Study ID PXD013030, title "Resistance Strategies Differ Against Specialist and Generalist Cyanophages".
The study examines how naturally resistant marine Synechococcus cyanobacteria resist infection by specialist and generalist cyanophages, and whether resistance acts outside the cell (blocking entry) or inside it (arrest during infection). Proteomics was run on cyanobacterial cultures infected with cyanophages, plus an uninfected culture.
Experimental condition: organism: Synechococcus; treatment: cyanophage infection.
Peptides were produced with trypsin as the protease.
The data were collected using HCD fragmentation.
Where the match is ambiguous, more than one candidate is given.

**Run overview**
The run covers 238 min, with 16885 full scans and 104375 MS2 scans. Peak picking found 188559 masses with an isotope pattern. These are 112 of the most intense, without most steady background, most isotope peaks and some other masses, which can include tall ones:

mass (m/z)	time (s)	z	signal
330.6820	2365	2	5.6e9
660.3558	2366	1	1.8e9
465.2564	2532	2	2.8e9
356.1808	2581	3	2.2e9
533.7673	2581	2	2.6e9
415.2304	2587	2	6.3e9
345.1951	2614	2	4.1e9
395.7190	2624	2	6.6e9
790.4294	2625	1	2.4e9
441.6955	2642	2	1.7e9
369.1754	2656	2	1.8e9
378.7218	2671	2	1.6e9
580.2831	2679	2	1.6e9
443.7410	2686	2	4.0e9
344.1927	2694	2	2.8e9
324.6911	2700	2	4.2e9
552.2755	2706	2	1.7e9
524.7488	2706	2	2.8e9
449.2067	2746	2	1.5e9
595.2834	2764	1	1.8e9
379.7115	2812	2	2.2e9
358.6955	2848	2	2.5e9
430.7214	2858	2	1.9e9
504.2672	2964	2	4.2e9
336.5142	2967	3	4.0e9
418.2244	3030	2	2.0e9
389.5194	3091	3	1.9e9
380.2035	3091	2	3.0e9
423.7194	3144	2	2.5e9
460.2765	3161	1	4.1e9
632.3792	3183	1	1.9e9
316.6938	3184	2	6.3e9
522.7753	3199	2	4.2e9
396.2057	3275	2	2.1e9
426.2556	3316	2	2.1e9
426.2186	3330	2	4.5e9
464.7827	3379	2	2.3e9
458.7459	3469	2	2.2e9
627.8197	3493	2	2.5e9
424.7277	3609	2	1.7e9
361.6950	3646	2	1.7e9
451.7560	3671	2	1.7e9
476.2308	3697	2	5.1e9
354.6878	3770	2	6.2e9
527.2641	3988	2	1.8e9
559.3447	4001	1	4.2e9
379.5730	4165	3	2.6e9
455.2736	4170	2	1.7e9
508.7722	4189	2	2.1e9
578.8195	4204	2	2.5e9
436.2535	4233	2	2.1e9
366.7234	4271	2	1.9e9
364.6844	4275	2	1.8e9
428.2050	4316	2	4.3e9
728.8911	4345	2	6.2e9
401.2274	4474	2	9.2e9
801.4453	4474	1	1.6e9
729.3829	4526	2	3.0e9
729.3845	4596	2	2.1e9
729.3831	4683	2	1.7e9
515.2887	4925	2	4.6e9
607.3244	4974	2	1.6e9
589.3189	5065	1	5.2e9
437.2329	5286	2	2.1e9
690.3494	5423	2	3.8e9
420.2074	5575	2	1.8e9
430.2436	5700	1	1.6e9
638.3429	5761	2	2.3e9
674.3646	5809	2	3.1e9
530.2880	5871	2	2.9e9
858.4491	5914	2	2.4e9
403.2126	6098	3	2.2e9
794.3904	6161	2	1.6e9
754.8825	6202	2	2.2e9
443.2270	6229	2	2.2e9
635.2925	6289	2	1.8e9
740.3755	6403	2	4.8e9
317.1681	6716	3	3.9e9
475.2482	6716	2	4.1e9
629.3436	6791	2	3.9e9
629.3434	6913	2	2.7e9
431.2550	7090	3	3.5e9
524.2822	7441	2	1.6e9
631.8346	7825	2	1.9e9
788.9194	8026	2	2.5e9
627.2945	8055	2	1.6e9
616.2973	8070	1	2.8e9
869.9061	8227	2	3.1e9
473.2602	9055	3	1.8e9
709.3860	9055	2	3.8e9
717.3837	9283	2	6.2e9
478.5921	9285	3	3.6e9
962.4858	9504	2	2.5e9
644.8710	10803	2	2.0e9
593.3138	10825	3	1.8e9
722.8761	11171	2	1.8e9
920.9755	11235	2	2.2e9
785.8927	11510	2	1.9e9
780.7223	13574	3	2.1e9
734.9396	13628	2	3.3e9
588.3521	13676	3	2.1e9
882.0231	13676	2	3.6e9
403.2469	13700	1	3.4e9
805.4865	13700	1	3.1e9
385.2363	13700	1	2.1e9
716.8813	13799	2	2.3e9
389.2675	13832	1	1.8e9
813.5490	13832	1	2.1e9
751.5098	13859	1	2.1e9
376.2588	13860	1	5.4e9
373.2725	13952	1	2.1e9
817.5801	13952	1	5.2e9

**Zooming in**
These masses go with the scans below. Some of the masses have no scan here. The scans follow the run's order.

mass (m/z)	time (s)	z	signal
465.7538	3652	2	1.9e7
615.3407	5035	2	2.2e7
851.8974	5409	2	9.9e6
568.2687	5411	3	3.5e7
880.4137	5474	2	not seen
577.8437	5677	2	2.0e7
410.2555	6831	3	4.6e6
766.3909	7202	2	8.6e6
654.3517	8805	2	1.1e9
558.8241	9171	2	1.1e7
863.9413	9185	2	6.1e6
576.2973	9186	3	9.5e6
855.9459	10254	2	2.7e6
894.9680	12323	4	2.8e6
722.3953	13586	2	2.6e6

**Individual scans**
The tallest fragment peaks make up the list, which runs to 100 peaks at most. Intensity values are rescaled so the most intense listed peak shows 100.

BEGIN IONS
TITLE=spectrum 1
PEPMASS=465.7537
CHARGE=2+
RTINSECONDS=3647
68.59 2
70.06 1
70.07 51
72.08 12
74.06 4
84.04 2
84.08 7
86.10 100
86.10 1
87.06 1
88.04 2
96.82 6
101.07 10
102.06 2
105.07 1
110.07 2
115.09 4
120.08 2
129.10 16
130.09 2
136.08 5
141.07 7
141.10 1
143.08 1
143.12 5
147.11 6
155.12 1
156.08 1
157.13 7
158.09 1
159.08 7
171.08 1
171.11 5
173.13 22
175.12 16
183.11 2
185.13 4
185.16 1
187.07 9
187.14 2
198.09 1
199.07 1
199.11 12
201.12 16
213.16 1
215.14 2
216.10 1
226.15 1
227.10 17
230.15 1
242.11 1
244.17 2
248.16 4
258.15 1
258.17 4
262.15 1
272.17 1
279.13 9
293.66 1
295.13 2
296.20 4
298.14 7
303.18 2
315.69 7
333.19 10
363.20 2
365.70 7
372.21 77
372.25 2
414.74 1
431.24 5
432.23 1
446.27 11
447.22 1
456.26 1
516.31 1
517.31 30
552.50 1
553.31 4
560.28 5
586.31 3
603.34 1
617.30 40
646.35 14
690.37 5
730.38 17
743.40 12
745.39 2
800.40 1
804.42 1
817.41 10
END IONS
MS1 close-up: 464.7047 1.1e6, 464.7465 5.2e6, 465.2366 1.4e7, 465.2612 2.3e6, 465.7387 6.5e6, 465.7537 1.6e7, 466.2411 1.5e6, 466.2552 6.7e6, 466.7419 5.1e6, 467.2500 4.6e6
Peak identities:
84.04  immonium E-18
86.10  immonium L/I
101.07  immonium Q
102.06  immonium E
158.09  y1-17
173.13  a2
175.12  y1
183.11  b2-18
201.12  b2
258.15  internal SLG
296.20  b3-18
303.18  y2
365.70  y6^2
431.24  y3
560.28  y4
617.30  y5
730.38  y6
817.41  y7
What it could be: {"LSLGEQQR": "99%"}

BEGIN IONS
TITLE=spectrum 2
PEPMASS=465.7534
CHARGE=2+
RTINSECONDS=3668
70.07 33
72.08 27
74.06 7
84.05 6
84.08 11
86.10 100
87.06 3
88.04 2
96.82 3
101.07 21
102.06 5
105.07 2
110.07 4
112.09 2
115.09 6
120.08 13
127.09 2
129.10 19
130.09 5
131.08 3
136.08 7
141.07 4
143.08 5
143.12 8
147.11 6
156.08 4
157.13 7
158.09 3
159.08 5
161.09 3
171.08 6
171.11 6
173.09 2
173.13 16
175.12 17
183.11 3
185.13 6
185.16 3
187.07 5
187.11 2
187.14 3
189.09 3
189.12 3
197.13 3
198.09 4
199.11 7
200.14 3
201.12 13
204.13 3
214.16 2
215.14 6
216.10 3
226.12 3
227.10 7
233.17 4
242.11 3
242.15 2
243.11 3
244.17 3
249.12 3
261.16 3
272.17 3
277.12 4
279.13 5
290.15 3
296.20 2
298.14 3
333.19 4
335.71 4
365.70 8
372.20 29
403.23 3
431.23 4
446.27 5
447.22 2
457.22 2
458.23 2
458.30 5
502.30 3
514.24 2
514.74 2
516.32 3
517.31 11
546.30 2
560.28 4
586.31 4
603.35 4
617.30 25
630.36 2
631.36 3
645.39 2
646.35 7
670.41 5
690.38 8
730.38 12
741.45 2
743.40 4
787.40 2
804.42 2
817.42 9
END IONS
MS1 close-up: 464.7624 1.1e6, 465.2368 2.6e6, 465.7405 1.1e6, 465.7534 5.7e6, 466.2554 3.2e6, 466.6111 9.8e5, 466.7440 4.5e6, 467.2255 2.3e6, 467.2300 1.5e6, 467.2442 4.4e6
Same precursor as scan 1 and at about the same time. Recurring here: scan 1's b2, y1, y3, y4, y5, y6, y6^2 and y7.
Peak identities:
84.05  immonium E-18
86.10  immonium L/I
101.07  immonium Q
102.06  immonium E
112.09  immonium R-17
158.09  y1-17
173.13  a2
175.12  y1
183.11  b2-18
201.12  b2
296.20  b3-18
365.70  y6^2
431.23  y3
560.28  y4
617.30  y5
730.38  y6
817.42  y7
What it could be: {"LSLGEQQR": "99%"}

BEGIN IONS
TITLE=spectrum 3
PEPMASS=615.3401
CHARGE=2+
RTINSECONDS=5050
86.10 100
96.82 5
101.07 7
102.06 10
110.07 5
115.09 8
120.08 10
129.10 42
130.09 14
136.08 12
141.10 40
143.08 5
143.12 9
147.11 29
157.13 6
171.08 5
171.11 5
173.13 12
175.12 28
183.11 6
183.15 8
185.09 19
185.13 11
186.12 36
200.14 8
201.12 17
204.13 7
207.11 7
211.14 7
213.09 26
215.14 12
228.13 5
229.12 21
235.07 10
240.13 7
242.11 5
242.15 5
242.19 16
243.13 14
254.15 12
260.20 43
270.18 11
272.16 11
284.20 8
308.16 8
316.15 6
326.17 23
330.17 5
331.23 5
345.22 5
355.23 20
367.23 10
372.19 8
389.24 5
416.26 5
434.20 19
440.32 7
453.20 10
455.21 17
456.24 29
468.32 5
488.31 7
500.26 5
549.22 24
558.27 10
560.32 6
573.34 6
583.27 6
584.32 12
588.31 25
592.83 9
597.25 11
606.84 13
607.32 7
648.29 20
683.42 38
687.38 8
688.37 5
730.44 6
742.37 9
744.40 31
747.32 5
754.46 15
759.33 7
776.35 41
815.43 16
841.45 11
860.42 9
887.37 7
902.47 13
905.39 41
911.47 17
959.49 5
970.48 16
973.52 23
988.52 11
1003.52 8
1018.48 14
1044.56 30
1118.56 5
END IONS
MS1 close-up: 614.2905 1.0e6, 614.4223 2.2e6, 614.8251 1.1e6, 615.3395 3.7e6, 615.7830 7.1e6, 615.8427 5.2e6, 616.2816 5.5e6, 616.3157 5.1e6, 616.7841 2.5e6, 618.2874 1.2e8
Peak identities:
86.10  immonium L/I
101.07  immonium Q
102.06  immonium E
129.10  y1-18
130.09  y1-17
147.11  y1
240.13  b2-17
242.19  y2-18
260.20  y2
372.19  b3
389.24  y3
488.31  y4
730.44  y6
742.37  b6
841.45  b7
970.48  b8
973.52  y8
1044.56  y9
What it could be: {"K(cam)ADQLEVELK": "55%", "(cam)-KADQLEVELK": "30%"}
Localization is not certain.

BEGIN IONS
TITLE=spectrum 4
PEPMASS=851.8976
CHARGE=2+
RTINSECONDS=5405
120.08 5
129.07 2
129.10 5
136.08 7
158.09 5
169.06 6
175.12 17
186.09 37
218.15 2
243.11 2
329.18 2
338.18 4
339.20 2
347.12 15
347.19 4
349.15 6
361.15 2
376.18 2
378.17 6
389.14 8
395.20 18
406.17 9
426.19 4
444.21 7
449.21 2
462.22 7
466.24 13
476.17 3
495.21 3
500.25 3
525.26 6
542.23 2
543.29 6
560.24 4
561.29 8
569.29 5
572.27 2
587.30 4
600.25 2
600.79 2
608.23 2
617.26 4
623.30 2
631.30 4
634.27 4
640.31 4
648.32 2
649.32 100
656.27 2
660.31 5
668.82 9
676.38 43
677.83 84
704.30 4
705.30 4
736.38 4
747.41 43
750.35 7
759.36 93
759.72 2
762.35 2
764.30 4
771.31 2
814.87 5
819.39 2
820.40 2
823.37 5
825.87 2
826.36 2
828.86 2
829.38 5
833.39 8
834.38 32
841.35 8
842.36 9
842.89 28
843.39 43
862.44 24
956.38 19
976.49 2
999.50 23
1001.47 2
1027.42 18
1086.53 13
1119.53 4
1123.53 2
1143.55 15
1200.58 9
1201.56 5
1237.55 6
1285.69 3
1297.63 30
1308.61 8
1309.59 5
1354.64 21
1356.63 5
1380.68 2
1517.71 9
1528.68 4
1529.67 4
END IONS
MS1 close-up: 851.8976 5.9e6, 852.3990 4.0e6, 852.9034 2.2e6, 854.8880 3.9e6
Peak identities:
129.07  internal AG
136.08  immonium Y
158.09  a2
169.06  b2-17
175.12  y1
186.09  b2
338.18  y2
339.20  internal PLAG
349.15  b3
378.17  y3-17
389.14  b4-17
395.20  y3
406.17  b4
449.21  y4-17
466.24  y4
500.25  y9^2
542.23  b6-18
560.24  b6
600.79  y12^2
617.26  b7
640.31  y13-18^2
649.32  y13^2
668.82  y14-18^2
676.38  y6
677.83  y14^2
704.30  b8
747.41  y7
750.35  y15-18^2
759.36  y15^2
814.87  y16-17^2
841.35  b9
842.89  precursor-18^2
843.39  precursor-17^2
862.44  y8
956.38  b10
999.50  y9
1027.42  b11
1086.53  y10
1143.55  y11
1200.58  y12
1237.55  b13
1297.63  y13
1308.61  b14
1354.64  y14
1517.71  y15
1528.68  b16
1529.67  b16 iso1
What it could be: {"GQYGPGGSHDAPLAGYR": "99%"}

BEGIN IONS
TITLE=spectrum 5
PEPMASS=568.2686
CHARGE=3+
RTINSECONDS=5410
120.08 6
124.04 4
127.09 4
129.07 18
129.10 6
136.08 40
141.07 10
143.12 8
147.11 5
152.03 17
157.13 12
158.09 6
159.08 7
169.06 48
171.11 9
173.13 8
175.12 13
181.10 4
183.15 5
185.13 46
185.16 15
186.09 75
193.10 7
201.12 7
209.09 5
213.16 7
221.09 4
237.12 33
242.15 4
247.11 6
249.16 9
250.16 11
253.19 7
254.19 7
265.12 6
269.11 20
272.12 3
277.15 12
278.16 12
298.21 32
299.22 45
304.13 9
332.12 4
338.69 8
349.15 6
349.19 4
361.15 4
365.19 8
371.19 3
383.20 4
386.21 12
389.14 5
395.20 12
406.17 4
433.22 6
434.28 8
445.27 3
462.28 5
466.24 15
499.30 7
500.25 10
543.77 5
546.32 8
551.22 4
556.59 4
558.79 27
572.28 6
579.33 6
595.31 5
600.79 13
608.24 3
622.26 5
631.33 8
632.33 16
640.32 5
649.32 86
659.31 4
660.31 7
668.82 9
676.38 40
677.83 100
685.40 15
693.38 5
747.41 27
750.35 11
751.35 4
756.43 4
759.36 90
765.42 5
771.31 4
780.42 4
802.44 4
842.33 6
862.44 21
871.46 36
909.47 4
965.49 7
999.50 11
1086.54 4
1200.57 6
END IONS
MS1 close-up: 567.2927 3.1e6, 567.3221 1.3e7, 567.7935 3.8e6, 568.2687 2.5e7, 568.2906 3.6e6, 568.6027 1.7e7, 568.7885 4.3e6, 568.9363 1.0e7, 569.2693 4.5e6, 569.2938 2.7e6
The same neutral mass as scan 4, at another charge and at about the same time. Shared peaks include scan 4's y9, y9^2, y10, y12, y12^2, y13^2, y14^2 and y15^2.
Peak identities:
129.07  internal AG
136.08  immonium Y
157.13  internal LA-28
158.09  a2
169.06  b2-17
175.12  y1
185.13  internal LA
186.09  b2
193.10  internal YG-28
221.09  internal YG
242.15  internal LAG
332.12  b3-17
338.69  y6^2
349.15  b3
389.14  b4-17
395.20  y3
406.17  b4
466.24  y4
500.25  y9^2
543.77  y10^2
551.22  internal PGGSHD
572.28  y11^2
579.33  y5
600.79  y12^2
640.32  y13-18^2
649.32  y13^2
668.82  y14-18^2
676.38  y6
677.83  y14^2
747.41  y7
750.35  y15-18^2
759.36  y15^2
862.44  y8
999.50  y9
1086.54  y10
1200.57  y12
What it could be: {"GQYGPGGSHDAPLAGYR": "99%"}

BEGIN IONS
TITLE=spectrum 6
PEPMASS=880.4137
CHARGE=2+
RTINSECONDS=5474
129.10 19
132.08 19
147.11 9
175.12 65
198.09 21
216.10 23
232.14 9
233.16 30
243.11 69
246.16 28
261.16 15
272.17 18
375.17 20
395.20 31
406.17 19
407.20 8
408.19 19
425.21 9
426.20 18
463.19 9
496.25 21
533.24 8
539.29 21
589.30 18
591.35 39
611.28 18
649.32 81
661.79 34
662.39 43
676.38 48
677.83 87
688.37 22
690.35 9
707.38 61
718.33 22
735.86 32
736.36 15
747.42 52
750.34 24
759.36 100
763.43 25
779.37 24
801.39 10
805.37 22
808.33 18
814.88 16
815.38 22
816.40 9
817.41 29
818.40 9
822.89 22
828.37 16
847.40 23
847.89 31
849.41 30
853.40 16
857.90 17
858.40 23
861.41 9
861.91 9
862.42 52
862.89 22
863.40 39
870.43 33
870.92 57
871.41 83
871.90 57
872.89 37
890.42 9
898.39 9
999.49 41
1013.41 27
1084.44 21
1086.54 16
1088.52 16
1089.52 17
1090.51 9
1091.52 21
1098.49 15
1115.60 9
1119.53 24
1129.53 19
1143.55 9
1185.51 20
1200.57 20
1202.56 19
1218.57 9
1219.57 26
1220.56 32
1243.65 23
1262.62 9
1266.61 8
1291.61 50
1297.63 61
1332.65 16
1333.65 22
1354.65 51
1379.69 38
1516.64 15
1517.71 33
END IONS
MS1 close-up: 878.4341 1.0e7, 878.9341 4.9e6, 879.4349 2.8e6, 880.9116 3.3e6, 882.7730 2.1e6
Relative to scan 5, this peptide measures about 57.03 Da heavier. Shared peaks include that scan's y6, y7, y9, y10, y12, y13^2, y14^2 and y15^2. Moved by the same mass: scan 5's b2 to 243.11, b3 to 406.17, b4 to 463.19.
Peak identities:
175.12  y1
243.11  b2
395.20  y3
406.17  b3
463.19  b4
649.32  y13^2
676.38  y6
677.83  y14^2
747.42  y7
759.36  y15^2
814.88  y16-17^2
815.38  y16-17^2 iso1
871.41  precursor-18^2
871.90  precursor-17^2
898.39  b9
999.49  y9
1013.41  b10
1084.44  b11
1086.54  y10
1143.55  y11
1200.57  y12
1297.63  y13
1354.65  y14
1517.71  y15
What it could be: {"(cam)-GQYGPGGSHDAPLAGYR": "65%", "none of these": "35%"}

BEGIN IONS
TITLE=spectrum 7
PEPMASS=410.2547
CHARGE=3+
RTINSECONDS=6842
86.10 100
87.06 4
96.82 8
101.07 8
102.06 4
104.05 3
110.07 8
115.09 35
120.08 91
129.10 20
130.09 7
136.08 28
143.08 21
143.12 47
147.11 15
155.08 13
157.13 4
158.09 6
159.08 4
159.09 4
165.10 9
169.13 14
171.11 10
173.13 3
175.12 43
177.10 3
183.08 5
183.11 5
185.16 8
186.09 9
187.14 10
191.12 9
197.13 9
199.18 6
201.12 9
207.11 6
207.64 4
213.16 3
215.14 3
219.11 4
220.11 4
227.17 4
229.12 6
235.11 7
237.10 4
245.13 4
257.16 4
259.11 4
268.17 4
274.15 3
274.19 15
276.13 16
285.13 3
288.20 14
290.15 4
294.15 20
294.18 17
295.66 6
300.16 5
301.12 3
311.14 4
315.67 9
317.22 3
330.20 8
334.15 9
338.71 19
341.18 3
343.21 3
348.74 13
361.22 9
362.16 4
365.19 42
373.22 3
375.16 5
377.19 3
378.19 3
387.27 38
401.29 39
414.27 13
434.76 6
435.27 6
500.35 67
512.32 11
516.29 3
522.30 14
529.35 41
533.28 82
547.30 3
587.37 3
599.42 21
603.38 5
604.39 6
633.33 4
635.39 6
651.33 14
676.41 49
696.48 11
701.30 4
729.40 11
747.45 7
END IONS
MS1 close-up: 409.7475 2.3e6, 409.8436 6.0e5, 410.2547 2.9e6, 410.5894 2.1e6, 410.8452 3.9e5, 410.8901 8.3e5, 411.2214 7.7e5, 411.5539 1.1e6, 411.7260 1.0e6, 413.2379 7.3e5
Peak identities:
86.10  immonium L/I
110.07  immonium H
129.10  a1
158.09  y1-17
175.12  y1
257.16  y2-17
268.17  internal APV
274.19  y2
294.15  b2
315.67  b6^2
348.74  y6^2
365.19  b3
377.19  internal HAPA
387.27  y3
500.35  y4
533.28  b5
599.42  y5
696.48  y6
729.40  b7
What it could be: {"(cam)-VHAPAPVLLVR": "35%", "VH(cam)APAPVLLVR": "35%", "none of these": "30%"}
Localization is not certain.

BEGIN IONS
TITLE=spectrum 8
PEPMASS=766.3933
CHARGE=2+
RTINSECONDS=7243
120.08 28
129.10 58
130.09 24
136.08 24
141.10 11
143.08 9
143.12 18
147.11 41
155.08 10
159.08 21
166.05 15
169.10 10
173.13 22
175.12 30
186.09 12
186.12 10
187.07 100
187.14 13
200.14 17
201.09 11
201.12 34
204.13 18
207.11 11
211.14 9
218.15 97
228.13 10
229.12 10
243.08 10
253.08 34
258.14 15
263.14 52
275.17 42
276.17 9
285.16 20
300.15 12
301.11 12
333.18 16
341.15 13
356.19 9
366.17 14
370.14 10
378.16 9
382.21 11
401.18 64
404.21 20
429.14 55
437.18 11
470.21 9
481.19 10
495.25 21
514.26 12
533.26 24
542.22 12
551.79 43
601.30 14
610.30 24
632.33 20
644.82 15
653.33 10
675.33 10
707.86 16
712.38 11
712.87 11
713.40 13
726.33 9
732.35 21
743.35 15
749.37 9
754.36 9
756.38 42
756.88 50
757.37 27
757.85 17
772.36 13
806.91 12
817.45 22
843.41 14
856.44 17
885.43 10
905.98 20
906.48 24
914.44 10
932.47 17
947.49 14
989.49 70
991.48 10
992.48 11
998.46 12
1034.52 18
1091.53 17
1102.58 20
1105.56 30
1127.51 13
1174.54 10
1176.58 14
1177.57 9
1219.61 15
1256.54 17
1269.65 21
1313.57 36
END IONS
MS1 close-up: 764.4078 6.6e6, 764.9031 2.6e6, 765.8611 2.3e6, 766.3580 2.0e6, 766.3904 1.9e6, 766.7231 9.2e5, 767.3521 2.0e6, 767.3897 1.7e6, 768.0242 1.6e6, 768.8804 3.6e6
Peak identities:
120.08  immonium F
129.10  a2
263.14  y2
285.16  b3
356.19  b4
378.16  y3
675.33  b15-17^2
707.86  y15-18^2
732.35  y7
843.41  y8-17
947.49  y9
1034.52  y10
1105.56  y11
1176.58  y12
1269.65  b14
What it could be: {"VGQAAASSKPGSIDPF": "90%"}

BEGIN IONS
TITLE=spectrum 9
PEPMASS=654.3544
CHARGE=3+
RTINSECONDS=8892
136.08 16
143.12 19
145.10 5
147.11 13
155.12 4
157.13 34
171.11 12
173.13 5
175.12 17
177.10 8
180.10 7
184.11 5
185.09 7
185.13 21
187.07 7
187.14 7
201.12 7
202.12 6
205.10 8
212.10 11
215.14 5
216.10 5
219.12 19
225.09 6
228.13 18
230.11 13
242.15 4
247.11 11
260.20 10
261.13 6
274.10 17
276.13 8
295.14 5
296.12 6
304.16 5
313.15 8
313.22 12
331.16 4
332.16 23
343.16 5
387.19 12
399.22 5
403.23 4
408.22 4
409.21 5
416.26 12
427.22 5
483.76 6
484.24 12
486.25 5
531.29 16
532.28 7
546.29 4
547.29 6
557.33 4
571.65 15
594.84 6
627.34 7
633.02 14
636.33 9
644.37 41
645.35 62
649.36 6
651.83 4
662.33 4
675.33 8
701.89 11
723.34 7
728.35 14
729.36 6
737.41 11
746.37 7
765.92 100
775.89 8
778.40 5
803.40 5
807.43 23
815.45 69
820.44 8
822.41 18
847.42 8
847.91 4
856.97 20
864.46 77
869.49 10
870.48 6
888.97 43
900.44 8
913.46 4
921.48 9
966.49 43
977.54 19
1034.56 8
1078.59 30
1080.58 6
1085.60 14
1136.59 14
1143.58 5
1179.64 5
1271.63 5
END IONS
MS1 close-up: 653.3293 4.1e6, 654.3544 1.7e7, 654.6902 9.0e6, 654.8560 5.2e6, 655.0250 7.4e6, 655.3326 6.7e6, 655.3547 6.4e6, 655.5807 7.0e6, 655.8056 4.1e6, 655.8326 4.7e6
Peak identities:
136.08  immonium Y
147.11  y1
157.13  a2
185.13  b2
228.13  internal VGA
260.20  y2
332.16  b3
343.16  internal VGAD
594.84  y10^2
633.02  precursor-64^3
644.37  y11^2
701.89  y12^2
737.41  y13^2
765.92  y14^2
778.40  b15-18^2
815.45  y15^2
856.97  y16-64^2
888.97  y16^2
What it could be: {"ALM(ox)VGADVYRPAAIEQLK": "99%"}
Looks chimeric with: QTTLGYIDQLR, 2+, precursor 654.35. Ions: y1 175.12, b2 230.11, b3 331.16, y3 416.26, y4 531.29, y6 807.43, y7 864.46, y8 977.54, y9 1078.59, y10 1179.64

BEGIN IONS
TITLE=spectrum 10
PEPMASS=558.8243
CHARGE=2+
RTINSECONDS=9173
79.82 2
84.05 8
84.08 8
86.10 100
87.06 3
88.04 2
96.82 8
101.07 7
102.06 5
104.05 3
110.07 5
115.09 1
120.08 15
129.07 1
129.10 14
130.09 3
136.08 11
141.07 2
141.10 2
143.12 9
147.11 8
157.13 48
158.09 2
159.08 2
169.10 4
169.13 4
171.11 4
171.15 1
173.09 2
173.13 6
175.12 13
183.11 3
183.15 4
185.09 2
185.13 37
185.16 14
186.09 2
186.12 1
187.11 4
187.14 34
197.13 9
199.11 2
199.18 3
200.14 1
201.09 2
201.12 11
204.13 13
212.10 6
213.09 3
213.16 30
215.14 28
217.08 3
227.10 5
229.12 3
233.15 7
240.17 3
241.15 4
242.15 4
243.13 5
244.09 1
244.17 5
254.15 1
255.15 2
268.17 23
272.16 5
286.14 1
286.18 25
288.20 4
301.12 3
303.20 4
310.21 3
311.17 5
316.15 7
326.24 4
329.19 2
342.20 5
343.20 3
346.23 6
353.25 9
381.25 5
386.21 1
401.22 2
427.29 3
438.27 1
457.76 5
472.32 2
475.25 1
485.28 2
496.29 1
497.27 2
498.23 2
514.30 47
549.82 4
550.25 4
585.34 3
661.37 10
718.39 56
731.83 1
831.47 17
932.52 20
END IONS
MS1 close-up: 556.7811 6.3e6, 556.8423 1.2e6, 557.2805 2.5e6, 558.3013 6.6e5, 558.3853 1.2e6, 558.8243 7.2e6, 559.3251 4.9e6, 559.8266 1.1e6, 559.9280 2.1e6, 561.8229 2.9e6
Peak identities:
84.08  immonium K-17
86.10  immonium L/I
87.06  immonium N
120.08  immonium F
129.10  y1-18
130.09  y1-17
143.12  internal LG-28
147.11  y1
157.13  a2
171.11  internal LG
185.13  b2
186.12  y2-18
187.11  y2-17
187.14  internal LT-28
197.13  internal LT-18
204.13  y2
212.10  internal PN
215.14  internal LT
254.15  internal TLG-18
268.17  b3-18
272.16  internal TLG
286.18  b3
303.20  y3
311.17  internal PNV
381.25  b4-18
438.27  b5-18
457.76  y9-18^2
497.27  y5-17
514.30  y5
549.82  precursor-18^2
585.34  b6-18
661.37  y6
718.39  y7
831.47  y8
932.52  y9
What it could be: {"ALTLGFPNVGK": "99%"}

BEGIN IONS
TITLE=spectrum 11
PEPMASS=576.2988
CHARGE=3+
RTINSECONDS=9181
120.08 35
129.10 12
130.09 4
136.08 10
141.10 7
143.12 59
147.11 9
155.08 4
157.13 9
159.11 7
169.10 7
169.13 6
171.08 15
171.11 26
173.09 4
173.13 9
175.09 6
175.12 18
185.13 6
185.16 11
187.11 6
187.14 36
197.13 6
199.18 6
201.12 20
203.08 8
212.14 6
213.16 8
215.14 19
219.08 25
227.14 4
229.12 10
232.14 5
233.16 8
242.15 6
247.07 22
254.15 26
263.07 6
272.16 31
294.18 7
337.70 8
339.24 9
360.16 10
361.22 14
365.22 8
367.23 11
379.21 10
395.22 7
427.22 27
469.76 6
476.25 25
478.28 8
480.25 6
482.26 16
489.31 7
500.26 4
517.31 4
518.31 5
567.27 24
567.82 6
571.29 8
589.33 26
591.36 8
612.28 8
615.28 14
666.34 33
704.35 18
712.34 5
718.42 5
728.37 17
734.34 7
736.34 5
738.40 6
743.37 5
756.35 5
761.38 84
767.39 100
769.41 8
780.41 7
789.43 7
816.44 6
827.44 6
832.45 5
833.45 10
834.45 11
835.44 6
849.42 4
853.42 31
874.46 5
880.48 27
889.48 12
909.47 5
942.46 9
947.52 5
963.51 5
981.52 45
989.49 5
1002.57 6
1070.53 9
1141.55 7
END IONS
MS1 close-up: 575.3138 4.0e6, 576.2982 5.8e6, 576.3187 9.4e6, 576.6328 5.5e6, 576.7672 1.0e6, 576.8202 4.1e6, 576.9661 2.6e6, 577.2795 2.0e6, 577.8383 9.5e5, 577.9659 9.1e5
Peak identities:
175.12  y1
242.15  b2
361.22  y3
379.21  b3
427.22  b7^2
476.25  y4
478.28  b4
589.33  y5
591.36  b5
704.35  y6
738.40  b6
743.37  y13^2
761.38  y7
789.43  b7-64
853.42  b7
874.46  y8
989.49  y9
What it could be: {"LQHVLM(ox)DLGDLDSVR": "99%"}
Looks chimeric with: GITLTVSDAFK, 2+, precursor 576.32. Ions: y1 147.11, b2 171.11, b3 272.16, y2 294.18, y3 365.22, y4 480.25, y5 567.27, y6 666.34, y7 767.39, y8 880.48, y9 981.52

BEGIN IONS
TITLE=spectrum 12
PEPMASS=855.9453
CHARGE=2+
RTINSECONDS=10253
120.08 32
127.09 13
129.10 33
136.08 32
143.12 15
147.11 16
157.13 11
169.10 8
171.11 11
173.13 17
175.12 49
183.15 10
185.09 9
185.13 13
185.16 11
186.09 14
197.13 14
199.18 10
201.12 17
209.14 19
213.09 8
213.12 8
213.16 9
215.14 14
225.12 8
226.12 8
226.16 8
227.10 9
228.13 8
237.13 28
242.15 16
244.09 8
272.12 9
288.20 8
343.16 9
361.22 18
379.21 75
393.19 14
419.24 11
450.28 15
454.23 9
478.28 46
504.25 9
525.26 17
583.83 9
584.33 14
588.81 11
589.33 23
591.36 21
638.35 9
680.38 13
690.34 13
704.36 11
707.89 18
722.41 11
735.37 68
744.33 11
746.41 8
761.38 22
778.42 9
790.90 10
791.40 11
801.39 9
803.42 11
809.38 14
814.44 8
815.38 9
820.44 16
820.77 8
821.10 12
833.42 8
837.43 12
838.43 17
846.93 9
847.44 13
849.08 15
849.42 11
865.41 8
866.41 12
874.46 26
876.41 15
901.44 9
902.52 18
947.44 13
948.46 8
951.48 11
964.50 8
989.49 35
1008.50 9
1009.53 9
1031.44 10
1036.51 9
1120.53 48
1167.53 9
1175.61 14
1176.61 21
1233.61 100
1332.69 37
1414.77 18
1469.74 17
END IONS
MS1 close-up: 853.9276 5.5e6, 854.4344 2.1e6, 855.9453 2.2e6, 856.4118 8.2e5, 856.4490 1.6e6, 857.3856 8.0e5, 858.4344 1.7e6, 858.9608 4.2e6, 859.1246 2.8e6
Compared with scan 11, the neutral mass is about 16.00 Da lighter. Shared peaks include that scan's b4, b5, y1, y5, y6, y7, y8 and y9. Moved by the same mass, divided by the ion's charge: scan 11's b7 to 837.43, y13^2 to 735.37.
Peak identities:
143.12  internal LG-28
171.11  internal LG
175.12  y1
185.16  internal VL-28
209.14  internal HV-28
213.16  internal VL
225.12  b2-17
237.13  internal HV
242.15  b2
379.21  b3
450.28  a4
478.28  b4
589.33  y5
591.36  b5
704.36  y6
735.37  y13^2
761.38  y7
790.90  y14-17^2
791.40  y14-17^2 iso1
837.43  b7
846.93  precursor-18^2
847.44  precursor-18^2 iso1
874.46  y8
989.49  y9
1120.53  y10
1233.61  y11
1332.69  y12
1469.74  y13
What it could be: {"LQHVLMDLGDLDSVR": "99%"}

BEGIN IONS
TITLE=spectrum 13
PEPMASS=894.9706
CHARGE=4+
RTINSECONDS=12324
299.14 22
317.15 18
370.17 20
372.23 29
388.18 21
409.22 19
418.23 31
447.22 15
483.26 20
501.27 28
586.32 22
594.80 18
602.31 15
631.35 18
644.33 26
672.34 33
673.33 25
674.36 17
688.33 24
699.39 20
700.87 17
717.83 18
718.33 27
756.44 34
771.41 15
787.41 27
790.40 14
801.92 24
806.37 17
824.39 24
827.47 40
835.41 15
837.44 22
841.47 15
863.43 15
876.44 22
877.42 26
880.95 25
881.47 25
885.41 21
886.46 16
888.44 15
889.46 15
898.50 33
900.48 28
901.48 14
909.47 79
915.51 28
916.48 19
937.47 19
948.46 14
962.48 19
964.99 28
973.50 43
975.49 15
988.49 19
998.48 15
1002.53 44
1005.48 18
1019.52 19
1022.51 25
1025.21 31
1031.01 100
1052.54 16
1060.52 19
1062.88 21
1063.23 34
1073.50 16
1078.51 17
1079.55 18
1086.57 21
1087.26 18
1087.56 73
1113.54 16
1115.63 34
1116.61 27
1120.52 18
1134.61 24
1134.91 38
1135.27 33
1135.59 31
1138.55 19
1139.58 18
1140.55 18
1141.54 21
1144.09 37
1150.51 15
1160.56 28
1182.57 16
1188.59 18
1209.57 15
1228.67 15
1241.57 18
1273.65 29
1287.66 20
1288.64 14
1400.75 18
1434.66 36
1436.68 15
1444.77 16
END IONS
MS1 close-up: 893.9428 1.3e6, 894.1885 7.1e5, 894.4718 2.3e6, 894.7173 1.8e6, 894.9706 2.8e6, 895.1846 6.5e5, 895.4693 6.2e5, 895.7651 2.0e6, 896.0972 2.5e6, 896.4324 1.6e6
Peak identities:
299.14  b4-18
317.15  b4
370.17  b5-18
388.18  b5
483.26  b6-18
501.27  b6
594.80  b12^2
602.31  b7
644.33  b13^2
674.36  y5
700.87  b14^2
801.92  y15^2
837.44  y16^2
880.95  y17^2
909.47  y18^2
915.51  y8
964.99  y19-17^2
973.50  y19^2
1002.53  y9
1022.51  y20-17^2
1025.21  y29^3
1031.01  y20^2
1062.88  y30^3
1086.57  y31^3
1087.56  y21^2
1115.63  y10
1134.61  y33^3
1135.59  y22-17^2
1144.09  y22^2
1188.59  b12
1287.66  b13
1400.75  b14
1444.77  y13
What it could be: {"ATGSAITDKPM(ox)VVLIDQGSASASEILSGALQENKR isolated at M+3": "95%", "ATGSAITDKP(ox)MVVLIDQGSASASEILSGALQENKR isolated at M+3": "5%"}
Localization is not certain.

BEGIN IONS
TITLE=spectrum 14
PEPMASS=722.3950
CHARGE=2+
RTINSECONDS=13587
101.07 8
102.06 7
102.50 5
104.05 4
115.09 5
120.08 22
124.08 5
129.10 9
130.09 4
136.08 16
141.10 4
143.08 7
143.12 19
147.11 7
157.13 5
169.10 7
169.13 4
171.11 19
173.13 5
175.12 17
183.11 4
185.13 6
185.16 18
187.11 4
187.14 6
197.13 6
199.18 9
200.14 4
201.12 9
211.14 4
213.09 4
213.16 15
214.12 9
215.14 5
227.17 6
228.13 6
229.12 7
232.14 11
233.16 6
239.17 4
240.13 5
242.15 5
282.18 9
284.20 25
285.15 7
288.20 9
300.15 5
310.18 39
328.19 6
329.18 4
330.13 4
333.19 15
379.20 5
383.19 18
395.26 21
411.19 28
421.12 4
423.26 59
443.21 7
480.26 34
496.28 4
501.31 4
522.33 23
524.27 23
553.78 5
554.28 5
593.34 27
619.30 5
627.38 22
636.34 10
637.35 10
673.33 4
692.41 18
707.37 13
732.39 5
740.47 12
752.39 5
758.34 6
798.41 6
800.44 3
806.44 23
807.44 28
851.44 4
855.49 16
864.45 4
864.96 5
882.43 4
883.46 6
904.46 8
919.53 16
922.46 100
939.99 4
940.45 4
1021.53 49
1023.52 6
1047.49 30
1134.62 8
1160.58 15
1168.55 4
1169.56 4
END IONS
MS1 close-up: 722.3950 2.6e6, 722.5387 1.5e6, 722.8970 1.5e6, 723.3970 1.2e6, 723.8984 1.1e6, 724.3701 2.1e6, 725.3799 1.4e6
Peak identities:
101.07  immonium Q
120.08  immonium F
175.12  y1
183.11  a2
185.16  internal VL-28
213.16  internal VL
232.14  y2
282.18  a3
310.18  b3
328.19  internal LVD
330.13  internal VDD
333.19  y3
395.26  a4
423.26  b4
443.21  internal LVDD
480.26  y4
522.33  b5
593.34  y5
637.35  b6
692.41  y6
752.39  b7
807.44  y7
851.44  b8
904.46  y8-18
922.46  y8
1021.53  y9
1134.62  y10
What it could be: {"(pyro)-QVVLVDDVIFTGR": "99%"}

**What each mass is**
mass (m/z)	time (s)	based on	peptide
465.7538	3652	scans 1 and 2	LSLGEQQR
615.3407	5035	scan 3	K(cam)ADQLEVELK (site uncertain)
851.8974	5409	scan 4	GQYGPGGSHDAPLAGYR
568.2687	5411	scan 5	GQYGPGGSHDAPLAGYR
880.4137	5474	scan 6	(cam)-GQYGPGGSHDAPLAGYR (uncertain)
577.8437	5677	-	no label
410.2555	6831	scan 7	(cam)-VHAPAPVLLVR (only a guess)
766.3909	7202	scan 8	VGQAAASSKPGSIDPF
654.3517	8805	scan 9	ALM(ox)VGADVYRPAAIEQLK
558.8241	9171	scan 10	ALTLGFPNVGK
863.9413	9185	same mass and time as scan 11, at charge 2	LQHVLM(ox)DLGDLDSVR
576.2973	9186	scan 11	LQHVLM(ox)DLGDLDSVR
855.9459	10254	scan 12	LQHVLMDLGDLDSVR
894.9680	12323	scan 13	ATGSAITDKPM(ox)VVLIDQGSASASEILSGALQENKR isolated at M+3 (site uncertain)
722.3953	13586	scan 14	(pyro)-QVVLVDDVIFTGR